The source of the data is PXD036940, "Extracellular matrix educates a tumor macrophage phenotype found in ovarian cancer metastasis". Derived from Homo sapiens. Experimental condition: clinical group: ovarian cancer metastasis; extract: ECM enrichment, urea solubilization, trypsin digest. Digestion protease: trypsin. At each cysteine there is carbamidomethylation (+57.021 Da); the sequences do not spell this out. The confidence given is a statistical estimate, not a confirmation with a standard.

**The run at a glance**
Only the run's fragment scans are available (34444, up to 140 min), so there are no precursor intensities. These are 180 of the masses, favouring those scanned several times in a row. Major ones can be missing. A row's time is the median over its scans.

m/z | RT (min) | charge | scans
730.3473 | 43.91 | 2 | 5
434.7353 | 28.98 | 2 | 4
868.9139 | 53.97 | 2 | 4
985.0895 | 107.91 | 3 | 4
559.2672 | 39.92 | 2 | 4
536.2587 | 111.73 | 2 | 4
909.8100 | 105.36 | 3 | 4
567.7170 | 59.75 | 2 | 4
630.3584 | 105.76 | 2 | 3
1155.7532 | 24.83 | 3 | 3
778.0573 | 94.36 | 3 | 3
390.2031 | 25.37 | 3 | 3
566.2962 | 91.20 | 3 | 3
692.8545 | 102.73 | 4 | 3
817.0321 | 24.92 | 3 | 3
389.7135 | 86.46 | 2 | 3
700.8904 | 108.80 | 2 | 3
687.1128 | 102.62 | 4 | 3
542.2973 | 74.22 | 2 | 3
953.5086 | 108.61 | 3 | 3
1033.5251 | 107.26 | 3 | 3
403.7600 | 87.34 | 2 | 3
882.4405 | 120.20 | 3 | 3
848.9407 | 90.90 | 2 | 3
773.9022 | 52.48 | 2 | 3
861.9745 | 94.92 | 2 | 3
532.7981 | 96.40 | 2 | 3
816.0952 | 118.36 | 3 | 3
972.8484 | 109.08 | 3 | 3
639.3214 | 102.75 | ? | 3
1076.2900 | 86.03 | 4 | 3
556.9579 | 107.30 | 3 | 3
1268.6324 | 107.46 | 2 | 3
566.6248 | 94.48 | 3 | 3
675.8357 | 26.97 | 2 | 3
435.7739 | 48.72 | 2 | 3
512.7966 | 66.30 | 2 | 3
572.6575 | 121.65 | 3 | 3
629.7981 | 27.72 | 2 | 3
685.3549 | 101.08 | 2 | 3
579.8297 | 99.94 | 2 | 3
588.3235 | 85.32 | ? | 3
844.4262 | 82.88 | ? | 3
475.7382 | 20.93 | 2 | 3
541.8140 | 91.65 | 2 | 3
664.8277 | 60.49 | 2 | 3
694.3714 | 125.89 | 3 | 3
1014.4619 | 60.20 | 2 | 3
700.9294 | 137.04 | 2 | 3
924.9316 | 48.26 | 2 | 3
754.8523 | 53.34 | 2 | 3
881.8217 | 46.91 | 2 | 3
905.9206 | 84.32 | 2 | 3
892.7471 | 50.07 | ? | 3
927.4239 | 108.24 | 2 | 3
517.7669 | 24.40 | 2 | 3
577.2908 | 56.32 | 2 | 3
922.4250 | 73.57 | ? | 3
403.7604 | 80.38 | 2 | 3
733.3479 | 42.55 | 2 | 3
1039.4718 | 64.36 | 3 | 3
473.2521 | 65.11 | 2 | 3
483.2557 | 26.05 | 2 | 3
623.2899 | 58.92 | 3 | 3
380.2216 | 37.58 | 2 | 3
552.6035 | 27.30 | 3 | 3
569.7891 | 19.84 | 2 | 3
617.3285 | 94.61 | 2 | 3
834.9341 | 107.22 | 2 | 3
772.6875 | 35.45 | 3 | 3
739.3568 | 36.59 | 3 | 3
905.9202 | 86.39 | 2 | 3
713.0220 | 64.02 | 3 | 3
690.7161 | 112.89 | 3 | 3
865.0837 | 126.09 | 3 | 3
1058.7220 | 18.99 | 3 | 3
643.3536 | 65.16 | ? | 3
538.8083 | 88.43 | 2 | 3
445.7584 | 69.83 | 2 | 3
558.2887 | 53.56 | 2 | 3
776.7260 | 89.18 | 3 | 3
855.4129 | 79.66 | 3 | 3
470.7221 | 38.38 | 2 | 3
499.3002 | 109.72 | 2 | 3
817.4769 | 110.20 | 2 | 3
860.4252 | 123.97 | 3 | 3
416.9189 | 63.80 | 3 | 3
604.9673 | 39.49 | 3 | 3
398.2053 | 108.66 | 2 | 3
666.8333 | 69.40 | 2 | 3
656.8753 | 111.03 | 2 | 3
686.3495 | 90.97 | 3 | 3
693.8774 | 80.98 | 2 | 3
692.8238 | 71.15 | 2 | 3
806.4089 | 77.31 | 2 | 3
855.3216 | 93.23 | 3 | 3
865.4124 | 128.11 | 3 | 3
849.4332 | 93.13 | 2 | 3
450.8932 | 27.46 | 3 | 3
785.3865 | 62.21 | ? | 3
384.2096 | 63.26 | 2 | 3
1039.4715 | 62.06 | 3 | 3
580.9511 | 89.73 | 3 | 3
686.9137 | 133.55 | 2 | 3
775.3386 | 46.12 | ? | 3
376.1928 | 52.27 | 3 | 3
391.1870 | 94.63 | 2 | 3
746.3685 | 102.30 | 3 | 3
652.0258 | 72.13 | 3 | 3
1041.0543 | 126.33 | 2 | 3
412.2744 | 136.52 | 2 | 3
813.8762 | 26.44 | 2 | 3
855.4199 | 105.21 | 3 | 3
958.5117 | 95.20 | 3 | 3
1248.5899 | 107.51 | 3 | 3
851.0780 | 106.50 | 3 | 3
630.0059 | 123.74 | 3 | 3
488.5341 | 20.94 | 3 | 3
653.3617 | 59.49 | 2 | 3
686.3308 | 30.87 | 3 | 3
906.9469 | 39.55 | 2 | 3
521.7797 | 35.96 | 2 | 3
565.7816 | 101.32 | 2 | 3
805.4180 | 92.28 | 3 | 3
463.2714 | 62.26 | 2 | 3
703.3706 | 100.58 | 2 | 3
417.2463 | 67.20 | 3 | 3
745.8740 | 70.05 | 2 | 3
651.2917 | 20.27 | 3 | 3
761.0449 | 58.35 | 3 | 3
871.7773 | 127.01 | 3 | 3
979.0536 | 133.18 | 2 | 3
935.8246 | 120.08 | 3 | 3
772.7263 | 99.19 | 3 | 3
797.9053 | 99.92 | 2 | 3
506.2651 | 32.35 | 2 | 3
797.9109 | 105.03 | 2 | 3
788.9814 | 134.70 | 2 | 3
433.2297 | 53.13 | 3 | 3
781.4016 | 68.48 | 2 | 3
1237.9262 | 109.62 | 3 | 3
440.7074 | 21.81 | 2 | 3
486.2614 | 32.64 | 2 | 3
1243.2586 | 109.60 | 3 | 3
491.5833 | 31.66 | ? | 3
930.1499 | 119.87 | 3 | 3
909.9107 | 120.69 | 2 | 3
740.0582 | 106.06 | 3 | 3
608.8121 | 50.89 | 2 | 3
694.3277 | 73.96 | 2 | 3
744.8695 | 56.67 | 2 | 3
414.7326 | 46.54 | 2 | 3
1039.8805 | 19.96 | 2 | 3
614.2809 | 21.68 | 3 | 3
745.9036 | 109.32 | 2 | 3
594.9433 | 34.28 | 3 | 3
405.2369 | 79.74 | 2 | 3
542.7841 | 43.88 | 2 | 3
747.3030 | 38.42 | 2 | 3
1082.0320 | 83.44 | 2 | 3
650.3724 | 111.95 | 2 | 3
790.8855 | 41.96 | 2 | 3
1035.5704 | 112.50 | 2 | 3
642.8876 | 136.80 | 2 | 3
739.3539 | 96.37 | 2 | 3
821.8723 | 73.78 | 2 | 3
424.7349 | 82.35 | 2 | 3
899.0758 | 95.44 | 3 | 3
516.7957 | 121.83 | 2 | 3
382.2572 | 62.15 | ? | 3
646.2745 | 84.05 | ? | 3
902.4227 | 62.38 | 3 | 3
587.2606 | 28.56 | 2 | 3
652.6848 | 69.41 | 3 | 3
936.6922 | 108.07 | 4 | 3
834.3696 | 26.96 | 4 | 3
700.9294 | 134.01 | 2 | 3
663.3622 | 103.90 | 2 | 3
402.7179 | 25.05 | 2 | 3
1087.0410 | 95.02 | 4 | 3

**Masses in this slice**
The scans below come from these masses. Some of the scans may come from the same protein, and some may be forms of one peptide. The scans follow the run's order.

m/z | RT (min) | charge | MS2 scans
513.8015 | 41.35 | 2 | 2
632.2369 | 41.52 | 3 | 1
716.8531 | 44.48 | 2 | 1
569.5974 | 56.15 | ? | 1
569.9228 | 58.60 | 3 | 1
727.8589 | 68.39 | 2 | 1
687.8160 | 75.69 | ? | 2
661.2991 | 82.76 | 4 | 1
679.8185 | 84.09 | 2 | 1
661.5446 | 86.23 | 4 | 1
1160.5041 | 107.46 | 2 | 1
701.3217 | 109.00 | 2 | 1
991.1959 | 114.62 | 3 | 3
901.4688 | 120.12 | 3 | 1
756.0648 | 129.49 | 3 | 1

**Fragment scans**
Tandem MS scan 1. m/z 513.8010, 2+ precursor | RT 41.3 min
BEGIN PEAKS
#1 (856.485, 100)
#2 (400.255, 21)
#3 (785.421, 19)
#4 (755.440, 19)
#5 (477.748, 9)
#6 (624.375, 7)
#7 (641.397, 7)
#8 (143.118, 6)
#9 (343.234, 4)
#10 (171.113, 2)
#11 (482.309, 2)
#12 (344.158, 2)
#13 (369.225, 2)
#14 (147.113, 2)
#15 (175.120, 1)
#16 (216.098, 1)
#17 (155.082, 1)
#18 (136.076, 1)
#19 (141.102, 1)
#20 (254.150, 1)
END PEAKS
Sequence: AVTNQIGPVK
Probability correct: 99%
Other contenders: none close
Peaks accounted for:
BEGIN PEAKS
#1 (856.485, 100) <y8>
#2 (400.255, 21) <y4>
#3 (785.421, 19) <?>
#4 (755.440, 19) <y7>
#5 (477.748, 9) <?>
#6 (624.375, 7) <y6-NH3>
#7 (641.397, 7) <y6>
#8 (143.118, 6) <a2>
#9 (343.234, 4) <y3>
#10 (171.113, 2) <b2>
#11 (482.309, 2) <?>
#12 (344.158, 2) <internal-TNQ>
#13 (369.225, 2) <?>
#14 (147.113, 2) <y1>
#15 (175.120, 1) <?>
#16 (216.098, 1) <internal-TN>
#17 (155.082, 1) <internal-GP>
#18 (136.076, 1) <?>
#19 (141.102, 1) <?>
#20 (254.150, 1) <b3-H2O>
END PEAKS

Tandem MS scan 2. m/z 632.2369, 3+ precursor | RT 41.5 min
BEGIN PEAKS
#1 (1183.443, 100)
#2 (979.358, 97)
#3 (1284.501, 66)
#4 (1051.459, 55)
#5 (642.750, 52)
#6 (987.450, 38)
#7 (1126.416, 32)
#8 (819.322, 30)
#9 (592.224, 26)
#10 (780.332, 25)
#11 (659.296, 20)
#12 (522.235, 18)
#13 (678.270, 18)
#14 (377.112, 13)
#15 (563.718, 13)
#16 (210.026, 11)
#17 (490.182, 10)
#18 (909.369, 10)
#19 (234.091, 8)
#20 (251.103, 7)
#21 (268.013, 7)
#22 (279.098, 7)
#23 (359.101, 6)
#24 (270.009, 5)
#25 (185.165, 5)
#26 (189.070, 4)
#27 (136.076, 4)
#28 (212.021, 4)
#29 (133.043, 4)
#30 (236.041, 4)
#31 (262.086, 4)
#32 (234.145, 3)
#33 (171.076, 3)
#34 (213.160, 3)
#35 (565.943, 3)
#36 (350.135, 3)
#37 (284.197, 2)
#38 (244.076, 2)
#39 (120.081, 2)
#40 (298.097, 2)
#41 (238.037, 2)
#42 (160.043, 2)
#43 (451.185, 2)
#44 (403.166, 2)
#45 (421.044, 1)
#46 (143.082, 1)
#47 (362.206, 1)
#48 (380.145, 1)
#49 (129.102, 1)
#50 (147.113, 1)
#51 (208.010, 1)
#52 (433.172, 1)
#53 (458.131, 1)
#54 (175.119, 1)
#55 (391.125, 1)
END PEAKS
Sequence: CTDYATGFCCHCQSK
Probability correct: 99%
Other contenders: none close
Peaks accounted for:
BEGIN PEAKS
#1 (1183.443, 100) <y9>
#2 (979.358, 97) <y7>
#3 (1284.501, 66) <y10>
#4 (1051.459, 55) <?>
#5 (642.750, 52) <y10++>
#6 (987.450, 38) <?>
#7 (1126.416, 32) <y8>
#8 (819.322, 30) <y6>
#9 (592.224, 26) <y9++>
#10 (780.332, 25) <?>
#11 (659.296, 20) <y5>
#12 (522.235, 18) <y4>
#13 (678.270, 18) <y11++>
#14 (377.112, 13) <b3>
#15 (563.718, 13) <y8++>
#16 (210.026, 11) <?>
#17 (490.182, 10) <y7++>
#18 (909.369, 10) <?>
#19 (234.091, 8) <a2>
#20 (251.103, 7) <internal-DY-CO>
#21 (268.013, 7) <?>
#22 (279.098, 7) <internal-DY>
#23 (359.101, 6) <b3-H2O>
#24 (270.009, 5) <?>
#25 (185.165, 5) <?>
#26 (189.070, 4) <?>
#27 (136.076, 4) <immonium Y>
#28 (212.021, 4) <?>
#29 (133.043, 4) <a1>
#30 (236.041, 4) <?>
#31 (262.086, 4) <b2>
#32 (234.145, 3) <y2>
#33 (171.076, 3) <?>
#34 (213.160, 3) <?>
#35 (565.943, 3) <?>
#36 (350.135, 3) <internal-DYA>
#37 (284.197, 2) <?>
#38 (244.076, 2) <b2-H2O>
#39 (120.081, 2) <immonium F>
#40 (298.097, 2) <internal-CH>
#41 (238.037, 2) <?>
#42 (160.043, 2) <?>
#43 (451.185, 2) <internal-TDYA>
#44 (403.166, 2) <?>
#45 (421.044, 1) <?>
#46 (143.082, 1) <?>
#47 (362.206, 1) <y3>
#48 (380.145, 1) <internal-TDY>
#49 (129.102, 1) <y1-H2O>
#50 (147.113, 1) <y1>
#51 (208.010, 1) <?>
#52 (433.172, 1) <?>
#53 (458.131, 1) <internal-CCH>
#54 (175.119, 1) <?>
#55 (391.125, 1) <?>
END PEAKS

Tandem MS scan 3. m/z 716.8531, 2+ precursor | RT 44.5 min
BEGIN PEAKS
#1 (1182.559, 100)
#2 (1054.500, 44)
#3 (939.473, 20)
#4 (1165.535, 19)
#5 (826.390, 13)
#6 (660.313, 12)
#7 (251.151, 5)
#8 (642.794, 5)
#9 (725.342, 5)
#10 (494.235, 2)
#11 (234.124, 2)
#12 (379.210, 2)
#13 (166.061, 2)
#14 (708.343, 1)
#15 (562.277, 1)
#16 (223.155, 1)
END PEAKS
Sequence: IHQN[Deamidated]ITYQVCR
Probability correct: 99%
Other contenders: none close
Peaks accounted for:
BEGIN PEAKS
#1 (1182.559, 100) <y9>
#2 (1054.500, 44) <y8>
#3 (939.473, 20) <y7>
#4 (1165.535, 19) <y9-NH3>
#5 (826.390, 13) <y6>
#6 (660.313, 12) <y10++>
#7 (251.151, 5) <b2>
#8 (642.794, 5) <?>
#9 (725.342, 5) <y5>
#10 (494.235, 2) <b4>
#11 (234.124, 2) <?>
#12 (379.210, 2) <b3>
#13 (166.061, 2) <?>
#14 (708.343, 1) <precursor-NH3++>
#15 (562.277, 1) <y4>
#16 (223.155, 1) <a2>
END PEAKS

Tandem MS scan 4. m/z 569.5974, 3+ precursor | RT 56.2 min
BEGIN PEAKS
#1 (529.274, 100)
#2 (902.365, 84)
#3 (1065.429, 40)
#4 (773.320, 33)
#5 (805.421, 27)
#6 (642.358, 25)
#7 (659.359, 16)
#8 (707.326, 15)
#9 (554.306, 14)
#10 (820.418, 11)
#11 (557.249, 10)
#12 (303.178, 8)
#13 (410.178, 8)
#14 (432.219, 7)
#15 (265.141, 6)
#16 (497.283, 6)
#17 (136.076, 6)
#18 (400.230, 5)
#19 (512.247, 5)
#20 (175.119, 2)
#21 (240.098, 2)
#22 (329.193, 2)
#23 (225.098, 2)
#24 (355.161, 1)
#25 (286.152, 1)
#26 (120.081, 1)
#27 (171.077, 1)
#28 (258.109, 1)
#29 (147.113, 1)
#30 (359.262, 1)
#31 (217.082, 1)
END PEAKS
Sequence: HSGQFTDEYLPEQR
Probability correct: 99%
Other contenders: none close
Peaks accounted for:
BEGIN PEAKS
#1 (529.274, 100) <y4>
#2 (902.365, 84) <b8>
#3 (1065.429, 40) <b9>
#4 (773.320, 33) <b7>
#5 (805.421, 27) <y6>
#6 (642.358, 25) <y5>
#7 (659.359, 16) <?>
#8 (707.326, 15) <?>
#9 (554.306, 14) <?>
#10 (820.418, 11) <?>
#11 (557.249, 10) <b5>
#12 (303.178, 8) <y2>
#13 (410.178, 8) <b4>
#14 (432.219, 7) <y3>
#15 (265.141, 6) <y4++>
#16 (497.283, 6) <?>
#17 (136.076, 6) <immonium Y>
#18 (400.230, 5) <?>
#19 (512.247, 5) <y4-NH3>
#20 (175.119, 2) <y1>
#21 (240.098, 2) <internal-EQ-H2O>
#22 (329.193, 2) <?>
#23 (225.098, 2) <b2>
#24 (355.161, 1) <internal-PEQ>
#25 (286.152, 1) <y2-NH3>
#26 (120.081, 1) <immonium F>
#27 (171.077, 1) <?>
#28 (258.109, 1) <internal-EQ>
#29 (147.113, 1) <?>
#30 (359.262, 1) <?>
#31 (217.082, 1) <internal-TD>
END PEAKS

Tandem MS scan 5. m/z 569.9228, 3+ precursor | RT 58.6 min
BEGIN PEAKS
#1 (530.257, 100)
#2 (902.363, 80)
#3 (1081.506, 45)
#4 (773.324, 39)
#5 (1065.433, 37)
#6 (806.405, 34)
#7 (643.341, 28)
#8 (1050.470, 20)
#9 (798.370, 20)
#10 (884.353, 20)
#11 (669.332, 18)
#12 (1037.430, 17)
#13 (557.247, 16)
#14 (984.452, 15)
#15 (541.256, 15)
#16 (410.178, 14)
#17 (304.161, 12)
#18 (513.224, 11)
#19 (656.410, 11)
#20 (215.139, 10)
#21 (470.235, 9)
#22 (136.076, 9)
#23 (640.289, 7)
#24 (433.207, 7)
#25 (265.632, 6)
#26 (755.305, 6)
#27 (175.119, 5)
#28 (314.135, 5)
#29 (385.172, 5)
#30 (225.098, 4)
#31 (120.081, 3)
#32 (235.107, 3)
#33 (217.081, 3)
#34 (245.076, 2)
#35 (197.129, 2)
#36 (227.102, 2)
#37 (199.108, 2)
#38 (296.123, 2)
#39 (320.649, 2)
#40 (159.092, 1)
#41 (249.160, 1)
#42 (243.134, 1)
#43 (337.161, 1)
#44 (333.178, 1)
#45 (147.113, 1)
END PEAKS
Compared with scan 4, this peptide measures about 0.98 Da heavier. Recurring here: scan 4's b2, b4, b5, b7, b8, b9 and y1. Moved by the same mass, divided by the ion's charge: that scan's y2 to 304.16, y4 to 530.26, y4++ to 265.63, y5 to 643.34, y6 to 806.41.
Sequence: HSGQFTDEYLPEQ[Deamidated]R
Probability correct: 99%
Other contenders: none close
Peaks accounted for:
BEGIN PEAKS
#1 (530.257, 100) <y4>
#2 (902.363, 80) <b8>
#3 (1081.506, 45) <?>
#4 (773.324, 39) <b7>
#5 (1065.433, 37) <b9>
#6 (806.405, 34) <y6>
#7 (643.341, 28) <y5>
#8 (1050.470, 20) <y8>
#9 (798.370, 20) <?>
#10 (884.353, 20) <b8-H2O>
#11 (669.332, 18) <?>
#12 (1037.430, 17) <a9>
#13 (557.247, 16) <b5>
#14 (984.452, 15) <?>
#15 (541.256, 15) <?>
#16 (410.178, 14) <b4>
#17 (304.161, 12) <y2>
#18 (513.224, 11) <?>
#19 (656.410, 11) <?>
#20 (215.139, 10) <?>
#21 (470.235, 9) <?>
#22 (136.076, 9) <immonium Y>
#23 (640.289, 7) <b6-H2O>
#24 (433.207, 7) <y3>
#25 (265.632, 6) <y4++>
#26 (755.305, 6) <b7-H2O>
#27 (175.119, 5) <y1>
#28 (314.135, 5) <?>
#29 (385.172, 5) <?>
#30 (225.098, 4) <b2>
#31 (120.081, 3) <immonium F>
#32 (235.107, 3) <?>
#33 (217.081, 3) <internal-TD>
#34 (245.076, 2) <internal-DE>
#35 (197.129, 2) <?>
#36 (227.102, 2) <internal-PE>
#37 (199.108, 2) <internal-PE-CO>
#38 (296.123, 2) <?>
#39 (320.649, 2) <b6-H2O++>
#40 (159.092, 1) <?>
#41 (249.160, 1) <?>
#42 (243.134, 1) <?>
#43 (337.161, 1) <?>
#44 (333.178, 1) <?>
#45 (147.113, 1) <?>
END PEAKS

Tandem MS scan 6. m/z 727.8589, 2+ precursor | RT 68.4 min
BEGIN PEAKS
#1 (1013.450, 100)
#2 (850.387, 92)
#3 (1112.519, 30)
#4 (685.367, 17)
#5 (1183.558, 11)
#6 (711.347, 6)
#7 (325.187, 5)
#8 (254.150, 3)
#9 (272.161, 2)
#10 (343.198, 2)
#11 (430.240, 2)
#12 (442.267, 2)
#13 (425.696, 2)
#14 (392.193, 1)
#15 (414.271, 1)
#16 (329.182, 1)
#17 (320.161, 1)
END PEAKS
Sequence: GITAVYPYCPTGR
Probability correct: 90%
Other contenders: none close
Peaks accounted for:
BEGIN PEAKS
#1 (1013.450, 100) <y8>
#2 (850.387, 92) <y7>
#3 (1112.519, 30) <y9>
#4 (685.367, 17) <?>
#5 (1183.558, 11) <y10>
#6 (711.347, 6) <?>
#7 (325.187, 5) <b4-H2O>
#8 (254.150, 3) <b3-H2O>
#9 (272.161, 2) <b3>
#10 (343.198, 2) <b4>
#11 (430.240, 2) <y4>
#12 (442.267, 2) <b5>
#13 (425.696, 2) <y7++>
#14 (392.193, 1) <?>
#15 (414.271, 1) <a5>
#16 (329.182, 1) <?>
#17 (320.161, 1) <?>
END PEAKS

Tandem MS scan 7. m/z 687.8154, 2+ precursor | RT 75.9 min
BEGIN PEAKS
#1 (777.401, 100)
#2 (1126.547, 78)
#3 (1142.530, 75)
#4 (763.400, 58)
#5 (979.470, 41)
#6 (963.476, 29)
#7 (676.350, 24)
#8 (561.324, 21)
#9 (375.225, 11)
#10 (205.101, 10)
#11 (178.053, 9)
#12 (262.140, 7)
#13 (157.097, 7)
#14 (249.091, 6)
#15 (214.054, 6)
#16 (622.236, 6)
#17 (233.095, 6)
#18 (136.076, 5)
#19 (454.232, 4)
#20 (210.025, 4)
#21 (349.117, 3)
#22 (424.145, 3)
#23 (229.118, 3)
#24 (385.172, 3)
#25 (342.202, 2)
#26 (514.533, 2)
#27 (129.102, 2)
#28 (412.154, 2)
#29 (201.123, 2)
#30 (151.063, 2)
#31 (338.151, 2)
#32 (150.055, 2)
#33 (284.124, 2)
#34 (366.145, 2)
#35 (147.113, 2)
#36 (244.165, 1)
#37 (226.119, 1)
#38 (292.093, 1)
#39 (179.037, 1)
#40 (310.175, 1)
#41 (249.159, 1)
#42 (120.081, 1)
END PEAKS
Sequence: TM[Oxidation]YWTDSVLDK
Probability correct: 99%
Other contenders: none close
Peaks accounted for:
BEGIN PEAKS
#1 (777.401, 100) <y7>
#2 (1126.547, 78) <y9>
#3 (1142.530, 75) <?>
#4 (763.400, 58) <?>
#5 (979.470, 41) <?>
#6 (963.476, 29) <y8>
#7 (676.350, 24) <y6>
#8 (561.324, 21) <y5>
#9 (375.225, 11) <y3>
#10 (205.101, 10) <?>
#11 (178.053, 9) <?>
#12 (262.140, 7) <y2>
#13 (157.097, 7) <?>
#14 (249.091, 6) <b2>
#15 (214.054, 6) <?>
#16 (622.236, 6) <?>
#17 (233.095, 6) <?>
#18 (136.076, 5) <immonium Y>
#19 (454.232, 4) <?>
#20 (210.025, 4) <?>
#21 (349.117, 3) <?>
#22 (424.145, 3) <?>
#23 (229.118, 3) <internal-LD>
#24 (385.172, 3) <?>
#25 (342.202, 2) <?>
#26 (514.533, 2) <?>
#27 (129.102, 2) <y1-H2O>
#28 (412.154, 2) <b3>
#29 (201.123, 2) <internal-LD-CO>
#30 (151.063, 2) <?>
#31 (338.151, 2) <?>
#32 (150.055, 2) <?>
#33 (284.124, 2) <?>
#34 (366.145, 2) <?>
#35 (147.113, 2) <y1>
#36 (244.165, 1) <?>
#37 (226.119, 1) <?>
#38 (292.093, 1) <?>
#39 (179.037, 1) <?>
#40 (310.175, 1) <?>
#41 (249.159, 1) <?>
#42 (120.081, 1) <?>
END PEAKS

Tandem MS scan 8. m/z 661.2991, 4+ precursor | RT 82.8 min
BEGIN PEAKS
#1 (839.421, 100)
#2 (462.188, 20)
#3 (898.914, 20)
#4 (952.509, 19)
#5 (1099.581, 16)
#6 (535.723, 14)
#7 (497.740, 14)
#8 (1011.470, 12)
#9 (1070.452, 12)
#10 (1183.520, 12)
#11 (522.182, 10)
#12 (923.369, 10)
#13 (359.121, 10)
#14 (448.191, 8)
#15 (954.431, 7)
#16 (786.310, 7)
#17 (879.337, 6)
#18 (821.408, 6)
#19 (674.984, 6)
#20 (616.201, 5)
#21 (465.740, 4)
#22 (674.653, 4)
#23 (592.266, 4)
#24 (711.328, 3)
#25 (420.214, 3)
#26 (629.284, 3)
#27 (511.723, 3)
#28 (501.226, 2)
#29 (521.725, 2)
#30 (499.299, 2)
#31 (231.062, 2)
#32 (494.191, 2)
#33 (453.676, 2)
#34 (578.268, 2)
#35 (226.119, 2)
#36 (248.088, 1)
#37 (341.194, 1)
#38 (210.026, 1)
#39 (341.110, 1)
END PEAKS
Sequence: DDQYVPQCDDLGHFIPLQCHGK
Probability correct: 99%
Other contenders: none close
Peaks accounted for:
BEGIN PEAKS
#1 (839.421, 100) <y7>
#2 (462.188, 20) <?>
#3 (898.914, 20) <y15++>
#4 (952.509, 19) <y8>
#5 (1099.581, 16) <y9>
#6 (535.723, 14) <?>
#7 (497.740, 14) <?>
#8 (1011.470, 12) <y17++>
#9 (1070.452, 12) <?>
#10 (1183.520, 12) <?>
#11 (522.182, 10) <b4>
#12 (923.369, 10) <?>
#13 (359.121, 10) <b3>
#14 (448.191, 8) <?>
#15 (954.431, 7) <y16-NH3++>
#16 (786.310, 7) <?>
#17 (879.337, 6) <?>
#18 (821.408, 6) <?>
#19 (674.984, 6) <y17+++ 13C>
#20 (616.201, 5) <internal-PQCDD>
#21 (465.740, 4) <?>
#22 (674.653, 4) <y17+++>
#23 (592.266, 4) <?>
#24 (711.328, 3) <?>
#25 (420.214, 3) <y7++>
#26 (629.284, 3) <y5>
#27 (511.723, 3) <?>
#28 (501.226, 2) <y4>
#29 (521.725, 2) <?>
#30 (499.299, 2) <?>
#31 (231.062, 2) <b2>
#32 (494.191, 2) <a4>
#33 (453.676, 2) <?>
#34 (578.268, 2) <?>
#35 (226.119, 2) <internal-PQ>
#36 (248.088, 1) <?>
#37 (341.194, 1) <y3>
#38 (210.026, 1) <?>
#39 (341.110, 1) <b3-H2O>
END PEAKS

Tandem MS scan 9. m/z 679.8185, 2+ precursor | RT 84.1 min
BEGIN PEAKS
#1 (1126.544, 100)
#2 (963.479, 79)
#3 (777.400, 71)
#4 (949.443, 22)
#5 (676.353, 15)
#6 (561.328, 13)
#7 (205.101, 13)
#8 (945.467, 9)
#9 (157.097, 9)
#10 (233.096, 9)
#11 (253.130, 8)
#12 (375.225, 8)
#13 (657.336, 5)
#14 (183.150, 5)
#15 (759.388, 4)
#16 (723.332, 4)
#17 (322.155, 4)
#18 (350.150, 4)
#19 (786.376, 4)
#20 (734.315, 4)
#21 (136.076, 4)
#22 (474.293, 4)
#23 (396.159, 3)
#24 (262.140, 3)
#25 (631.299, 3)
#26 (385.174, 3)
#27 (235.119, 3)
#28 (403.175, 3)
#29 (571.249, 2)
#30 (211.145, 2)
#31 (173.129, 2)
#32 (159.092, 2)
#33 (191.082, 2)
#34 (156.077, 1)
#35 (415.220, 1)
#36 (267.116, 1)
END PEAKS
Relative to scan 7, the neutral mass is about 15.99 Da lighter. Recurring here: that scan's y2, y3, y5, y6, y7, y8 and y9. Shifted by that mass: that scan's b2 to 233.10, b3 to 396.16.
Sequence: TMYWTDSVLDK
Probability correct: 99%
Other contenders: none close
Peaks accounted for:
BEGIN PEAKS
#1 (1126.544, 100) <y9>
#2 (963.479, 79) <y8>
#3 (777.400, 71) <y7>
#4 (949.443, 22) <?>
#5 (676.353, 15) <y6>
#6 (561.328, 13) <y5>
#7 (205.101, 13) <a2>
#8 (945.467, 9) <y8-H2O>
#9 (157.097, 9) <?>
#10 (233.096, 9) <b2>
#11 (253.130, 8) <?>
#12 (375.225, 8) <y3>
#13 (657.336, 5) <?>
#14 (183.150, 5) <?>
#15 (759.388, 4) <y7-H2O>
#16 (723.332, 4) <?>
#17 (322.155, 4) <internal-YW-CO>
#18 (350.150, 4) <internal-YW>
#19 (786.376, 4) <?>
#20 (734.315, 4) <?>
#21 (136.076, 4) <immonium Y>
#22 (474.293, 4) <y4>
#23 (396.159, 3) <b3>
#24 (262.140, 3) <y2>
#25 (631.299, 3) <?>
#26 (385.174, 3) <?>
#27 (235.119, 3) <?>
#28 (403.175, 3) <?>
#29 (571.249, 2) <?>
#30 (211.145, 2) <?>
#31 (173.129, 2) <?>
#32 (159.092, 2) <immonium W>
#33 (191.082, 2) <?>
#34 (156.077, 1) <?>
#35 (415.220, 1) <internal-DSVL>
#36 (267.116, 1) <?>
END PEAKS

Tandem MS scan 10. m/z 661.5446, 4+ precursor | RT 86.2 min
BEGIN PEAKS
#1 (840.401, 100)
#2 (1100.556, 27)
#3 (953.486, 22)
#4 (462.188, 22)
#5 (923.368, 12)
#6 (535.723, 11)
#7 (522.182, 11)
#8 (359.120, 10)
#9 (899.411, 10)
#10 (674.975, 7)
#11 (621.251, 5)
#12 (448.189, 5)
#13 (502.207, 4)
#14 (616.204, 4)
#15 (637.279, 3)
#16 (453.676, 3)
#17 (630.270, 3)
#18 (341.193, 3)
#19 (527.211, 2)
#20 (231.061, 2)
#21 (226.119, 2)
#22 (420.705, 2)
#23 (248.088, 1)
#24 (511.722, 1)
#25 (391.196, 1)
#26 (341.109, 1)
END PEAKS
Against scan 8, this peptide measures about 0.98 Da heavier. Recurring here: that scan's b2, b3, b4 and y3. Moved by the same mass, divided by the ion's charge: that scan's y5 to 630.27, y7 to 840.40, y7++ to 420.71, y8 to 953.49, y9 to 1100.56.
Sequence: DDQYVPQCDDLGHFIPLQ[Deamidated]CHGK
Probability correct: 85%
Other contenders: none close
Peaks accounted for:
BEGIN PEAKS
#1 (840.401, 100) <y7>
#2 (1100.556, 27) <y9>
#3 (953.486, 22) <y8>
#4 (462.188, 22) <?>
#5 (923.368, 12) <?>
#6 (535.723, 11) <?>
#7 (522.182, 11) <b4>
#8 (359.120, 10) <b3>
#9 (899.411, 10) <y15++>
#10 (674.975, 7) <y17+++>
#11 (621.251, 5) <b5>
#12 (448.189, 5) <?>
#13 (502.207, 4) <?>
#14 (616.204, 4) <internal-PQCDD>
#15 (637.279, 3) <internal-PLQ[Deamidated]CH>
#16 (453.676, 3) <?>
#17 (630.270, 3) <y5>
#18 (341.193, 3) <y3>
#19 (527.211, 2) <?>
#20 (231.061, 2) <b2>
#21 (226.119, 2) <internal-PQ>
#22 (420.705, 2) <y7++>
#23 (248.088, 1) <?>
#24 (511.722, 1) <?>
#25 (391.196, 1) <internal-QYV>
#26 (341.109, 1) <b3-H2O>
END PEAKS

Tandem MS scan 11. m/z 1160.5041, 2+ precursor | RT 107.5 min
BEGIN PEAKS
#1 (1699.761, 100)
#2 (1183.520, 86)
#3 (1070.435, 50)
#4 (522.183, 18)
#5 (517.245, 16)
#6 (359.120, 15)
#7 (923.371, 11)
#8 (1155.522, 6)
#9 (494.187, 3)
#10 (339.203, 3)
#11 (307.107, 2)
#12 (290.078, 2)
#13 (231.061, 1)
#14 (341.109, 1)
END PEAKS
Against scan 8, this peptide measures about 322.17 Da lighter. Shared peaks include that scan's b2, b3 and b4. Shifted by that mass: scan 8's y5 to 307.11 (y2 here), y7 to 517.25 (y4 here).
Sequence: DDQYVPQCDDLGHFIPLQC
Probability correct: 90%
Other contenders: none close
Peaks accounted for:
BEGIN PEAKS
#1 (1699.761, 100) <y14>
#2 (1183.520, 86) <?>
#3 (1070.435, 50) <?>
#4 (522.183, 18) <b4>
#5 (517.245, 16) <y4>
#6 (359.120, 15) <b3>
#7 (923.371, 11) <?>
#8 (1155.522, 6) <?>
#9 (494.187, 3) <a4>
#10 (339.203, 3) <internal-PLQ>
#11 (307.107, 2) <y2>
#12 (290.078, 2) <y2-NH3>
#13 (231.061, 1) <b2>
#14 (341.109, 1) <b3-H2O>
END PEAKS

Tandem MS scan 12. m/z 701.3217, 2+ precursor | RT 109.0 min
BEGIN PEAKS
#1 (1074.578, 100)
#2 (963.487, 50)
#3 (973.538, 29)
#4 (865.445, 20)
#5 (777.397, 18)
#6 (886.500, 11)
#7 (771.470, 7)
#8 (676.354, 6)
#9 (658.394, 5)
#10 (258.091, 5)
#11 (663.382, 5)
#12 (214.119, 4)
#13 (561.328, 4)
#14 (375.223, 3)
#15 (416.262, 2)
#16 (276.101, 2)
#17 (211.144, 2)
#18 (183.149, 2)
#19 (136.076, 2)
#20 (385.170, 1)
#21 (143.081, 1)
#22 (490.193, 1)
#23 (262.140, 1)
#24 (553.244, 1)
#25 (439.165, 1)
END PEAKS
Against scan 9, this peptide measures about 43.01 Da heavier. Recurring here: that scan's y2, y3, y5, y6, y7 and y8. Moved by the same mass: that scan's b2 to 276.10, b3 to 439.17.
Sequence: [Carbamyl]-TMYWTDSVLDK
Probability correct: 90%
Other contenders: none close
Peaks accounted for:
BEGIN PEAKS
#1 (1074.578, 100) <?>
#2 (963.487, 50) <y8>
#3 (973.538, 29) <?>
#4 (865.445, 20) <?>
#5 (777.397, 18) <y7>
#6 (886.500, 11) <?>
#7 (771.470, 7) <?>
#8 (676.354, 6) <y6>
#9 (658.394, 5) <?>
#10 (258.091, 5) <b2-H2O>
#11 (663.382, 5) <?>
#12 (214.119, 4) <?>
#13 (561.328, 4) <y5>
#14 (375.223, 3) <y3>
#15 (416.262, 2) <?>
#16 (276.101, 2) <b2>
#17 (211.144, 2) <?>
#18 (183.149, 2) <?>
#19 (136.076, 2) <immonium Y>
#20 (385.170, 1) <?>
#21 (143.081, 1) <?>
#22 (490.193, 1) <internal-WTDS>
#23 (262.140, 1) <y2>
#24 (553.244, 1) <?>
#25 (439.165, 1) <b3>
END PEAKS

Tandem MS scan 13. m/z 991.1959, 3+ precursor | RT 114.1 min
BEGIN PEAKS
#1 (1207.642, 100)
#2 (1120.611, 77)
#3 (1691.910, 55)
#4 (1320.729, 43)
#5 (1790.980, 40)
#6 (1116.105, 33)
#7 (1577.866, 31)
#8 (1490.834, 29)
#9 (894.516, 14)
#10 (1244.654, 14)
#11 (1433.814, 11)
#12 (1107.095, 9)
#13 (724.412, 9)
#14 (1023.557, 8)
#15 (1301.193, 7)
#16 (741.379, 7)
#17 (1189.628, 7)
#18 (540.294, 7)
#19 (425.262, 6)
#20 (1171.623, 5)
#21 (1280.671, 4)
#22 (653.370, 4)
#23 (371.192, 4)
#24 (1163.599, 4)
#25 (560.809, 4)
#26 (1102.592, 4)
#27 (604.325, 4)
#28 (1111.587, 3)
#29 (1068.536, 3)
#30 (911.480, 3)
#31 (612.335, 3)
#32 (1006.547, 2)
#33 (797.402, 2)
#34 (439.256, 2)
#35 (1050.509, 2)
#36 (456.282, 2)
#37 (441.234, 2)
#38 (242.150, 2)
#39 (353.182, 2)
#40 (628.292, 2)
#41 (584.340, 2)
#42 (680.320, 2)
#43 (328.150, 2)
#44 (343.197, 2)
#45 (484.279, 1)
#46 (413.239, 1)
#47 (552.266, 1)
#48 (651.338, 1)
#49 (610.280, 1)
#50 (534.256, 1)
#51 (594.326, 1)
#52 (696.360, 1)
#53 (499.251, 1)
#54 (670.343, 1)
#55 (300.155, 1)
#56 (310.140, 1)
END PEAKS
Sequence: AGLELGAEPETIVNSGLISPEGLAIDHIR
Probability correct: 99%
Other contenders: none close
Peaks accounted for:
BEGIN PEAKS
#1 (1207.642, 100) <y11>
#2 (1120.611, 77) <y10>
#3 (1691.910, 55) <y16>
#4 (1320.729, 43) <y12>
#5 (1790.980, 40) <y17>
#6 (1116.105, 33) <y21++>
#7 (1577.866, 31) <y15>
#8 (1490.834, 29) <y14>
#9 (894.516, 14) <y8>
#10 (1244.654, 14) <y24++>
#11 (1433.814, 11) <y13>
#12 (1107.095, 9) <y21-H2O++>
#13 (724.412, 9) <y6>
#14 (1023.557, 8) <y9>
#15 (1301.193, 7) <y25++>
#16 (741.379, 7) <b8>
#17 (1189.628, 7) <y11-H2O>
#18 (540.294, 7) <y4>
#19 (425.262, 6) <y3>
#20 (1171.623, 5) <y22-H2O++>
#21 (1280.671, 4) <b13>
#22 (653.370, 4) <y5>
#23 (371.192, 4) <b4>
#24 (1163.599, 4) <b12-H2O>
#25 (560.809, 4) <y10++>
#26 (1102.592, 4) <y10-H2O>
#27 (604.325, 4) <y11++>
#28 (1111.587, 3) <?>
#29 (1068.536, 3) <?>
#30 (911.480, 3) <?>
#31 (612.335, 3) <b7>
#32 (1006.547, 2) <?>
#33 (797.402, 2) <?>
#34 (439.256, 2) <?>
#35 (1050.509, 2) <b11-H2O>
#36 (456.282, 2) <a5>
#37 (441.234, 2) <internal-PETI>
#38 (242.150, 2) <b3>
#39 (353.182, 2) <b4-H2O>
#40 (628.292, 2) <?>
#41 (584.340, 2) <a7>
#42 (680.320, 2) <?>
#43 (328.150, 2) <internal-PET>
#44 (343.197, 2) <a4>
#45 (484.279, 1) <b5>
#46 (413.239, 1) <internal-GLEL>
#47 (552.266, 1) <?>
#48 (651.338, 1) <?>
#49 (610.280, 1) <?>
#50 (534.256, 1) <?>
#51 (594.326, 1) <b7-H2O>
#52 (696.360, 1) <?>
#53 (499.251, 1) <?>
#54 (670.343, 1) <?>
#55 (300.155, 1) <internal-GLE>
#56 (310.140, 1) <internal-PET-H2O>
END PEAKS

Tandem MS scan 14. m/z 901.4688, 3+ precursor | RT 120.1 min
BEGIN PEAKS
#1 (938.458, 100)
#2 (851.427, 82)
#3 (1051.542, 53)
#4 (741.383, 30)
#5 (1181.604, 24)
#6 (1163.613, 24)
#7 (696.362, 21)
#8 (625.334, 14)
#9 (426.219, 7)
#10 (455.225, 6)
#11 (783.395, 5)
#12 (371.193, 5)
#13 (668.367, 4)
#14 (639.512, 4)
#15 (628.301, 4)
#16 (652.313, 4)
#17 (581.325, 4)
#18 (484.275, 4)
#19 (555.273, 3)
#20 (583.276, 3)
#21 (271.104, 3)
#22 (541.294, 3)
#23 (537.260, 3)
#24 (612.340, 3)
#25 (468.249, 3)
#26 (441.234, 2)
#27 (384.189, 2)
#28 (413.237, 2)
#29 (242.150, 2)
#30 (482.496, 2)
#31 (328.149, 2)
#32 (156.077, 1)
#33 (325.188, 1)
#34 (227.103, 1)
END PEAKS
Against scan 13, the neutral mass is about 269.18 Da lighter. The peaks in common include scan 13's b3, b4, b5, b7 and b8. Moved by the same mass: scan 13's y3 to 156.08 (y1 here), y4 to 271.10 (y2 here), y5 to 384.19 (y3 here), y6 to 455.23 (y4 here), y8 to 625.33 (y6 here).
Sequence: AGLELGAEPETIVNSGLISPEGLAIDH
Probability correct: 99%
Other contenders: none close
Peaks accounted for:
BEGIN PEAKS
#1 (938.458, 100) <y9>
#2 (851.427, 82) <y8>
#3 (1051.542, 53) <y10>
#4 (741.383, 30) <b8>
#5 (1181.604, 24) <b12>
#6 (1163.613, 24) <?>
#7 (696.362, 21) <?>
#8 (625.334, 14) <y6>
#9 (426.219, 7) <y8++>
#10 (455.225, 6) <y4>
#11 (783.395, 5) <?>
#12 (371.193, 5) <b4>
#13 (668.367, 4) <?>
#14 (639.512, 4) <?>
#15 (628.301, 4) <?>
#16 (652.313, 4) <?>
#17 (581.325, 4) <?>
#18 (484.275, 4) <b5>
#19 (555.273, 3) <?>
#20 (583.276, 3) <?>
#21 (271.104, 3) <y2>
#22 (541.294, 3) <b6>
#23 (537.260, 3) <?>
#24 (612.340, 3) <b7>
#25 (468.249, 3) <internal-PEGLA>
#26 (441.234, 2) <internal-PETI>
#27 (384.189, 2) <y3>
#28 (413.237, 2) <internal-GLEL>
#29 (242.150, 2) <b3>
#30 (482.496, 2) <?>
#31 (328.149, 2) <internal-PET>
#32 (156.077, 1) <y1>
#33 (325.188, 1) <?>
#34 (227.103, 1) <internal-EP>
END PEAKS

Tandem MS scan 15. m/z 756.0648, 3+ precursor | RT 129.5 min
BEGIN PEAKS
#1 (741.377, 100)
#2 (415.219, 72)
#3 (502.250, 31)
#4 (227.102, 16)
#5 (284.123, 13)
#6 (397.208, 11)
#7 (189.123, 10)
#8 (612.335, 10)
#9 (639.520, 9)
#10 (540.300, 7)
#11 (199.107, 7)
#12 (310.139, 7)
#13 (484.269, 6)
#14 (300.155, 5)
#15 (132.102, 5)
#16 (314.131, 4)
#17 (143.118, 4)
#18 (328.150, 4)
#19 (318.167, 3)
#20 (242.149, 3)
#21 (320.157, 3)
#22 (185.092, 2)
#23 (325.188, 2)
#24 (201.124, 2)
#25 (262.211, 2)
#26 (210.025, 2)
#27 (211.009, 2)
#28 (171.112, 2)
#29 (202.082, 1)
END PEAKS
Compared with scan 14, this peptide measures about 436.21 Da lighter. Recurring here: scan 14's b3, b7 and b8. Moved by the same mass: that scan's y6 to 189.12 (y2 here), y8 to 415.22 (y4 here), y9 to 502.25 (y5 here).
Sequence: AGLELGAEPETIVNSGLISPEGL
Probability correct: 90%
Other contenders: none close
Peaks accounted for:
BEGIN PEAKS
#1 (741.377, 100) <b8>
#2 (415.219, 72) <y4>
#3 (502.250, 31) <y5>
#4 (227.102, 16) <internal-EP>
#5 (284.123, 13) <internal-PEG>
#6 (397.208, 11) <y4-H2O>
#7 (189.123, 10) <y2>
#8 (612.335, 10) <b7>
#9 (639.520, 9) <?>
#10 (540.300, 7) <internal-PETIV>
#11 (199.107, 7) <internal-EP-CO>
#12 (310.139, 7) <internal-PET-H2O>
#13 (484.269, 6) <?>
#14 (300.155, 5) <y3-H2O>
#15 (132.102, 5) <y1>
#16 (314.131, 4) <?>
#17 (143.118, 4) <?>
#18 (328.150, 4) <internal-PET>
#19 (318.167, 3) <y3>
#20 (242.149, 3) <b3>
#21 (320.157, 3) <?>
#22 (185.092, 2) <internal-SP>
#23 (325.188, 2) <?>
#24 (201.124, 2) <internal-IS>
#25 (262.211, 2) <?>
#26 (210.025, 2) <?>
#27 (211.009, 2) <?>
#28 (171.112, 2) <y2-H2O>
#29 (202.082, 1) <internal-NS>
END PEAKS

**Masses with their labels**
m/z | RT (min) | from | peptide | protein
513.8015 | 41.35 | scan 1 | AVTNQIGPVK | NID2
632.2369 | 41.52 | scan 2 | CTDYATGFCCHCQSK | NID2
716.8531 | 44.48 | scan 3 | IHQN[Deamidated]ITYQVCR | NID2
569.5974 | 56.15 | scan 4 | HSGQFTDEYLPEQR | NID2
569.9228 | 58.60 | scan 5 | HSGQFTDEYLPEQ[Deamidated]R | NID2
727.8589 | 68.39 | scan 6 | GITAVYPYCPTGR | NID2
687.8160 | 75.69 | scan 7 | TM[Oxidation]YWTDSVLDK | NID2
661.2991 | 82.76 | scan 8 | DDQYVPQCDDLGHFIPLQCHGK | NID2
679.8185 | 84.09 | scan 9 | TMYWTDSVLDK | NID2
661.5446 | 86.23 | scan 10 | DDQYVPQCDDLGHFIPLQ[Deamidated]CHGK | NID2
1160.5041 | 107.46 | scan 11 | DDQYVPQCDDLGHFIPLQC | NID2
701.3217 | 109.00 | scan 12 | [Carbamyl]-TMYWTDSVLDK | NID2
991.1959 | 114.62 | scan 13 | AGLELGAEPETIVNSGLISPEGLAIDHIR | NID2
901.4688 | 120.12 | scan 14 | AGLELGAEPETIVNSGLISPEGLAIDH | NID2
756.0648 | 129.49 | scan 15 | AGLELGAEPETIVNSGLISPEGL | NID2

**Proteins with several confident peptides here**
- Scans 1, 2, 3, 4, 5, 6, 7, 8, 9, 10, 11, 12, 13, 14 and 15: 11 peptides of Nidogen-2 (NID2, Q14112). These scans cover residues 501-515, 700-710, 743-752, 1036-1057, 1169-1197, 1199-1209, 1344-1357 and 1362-1374 of its 1375 residues.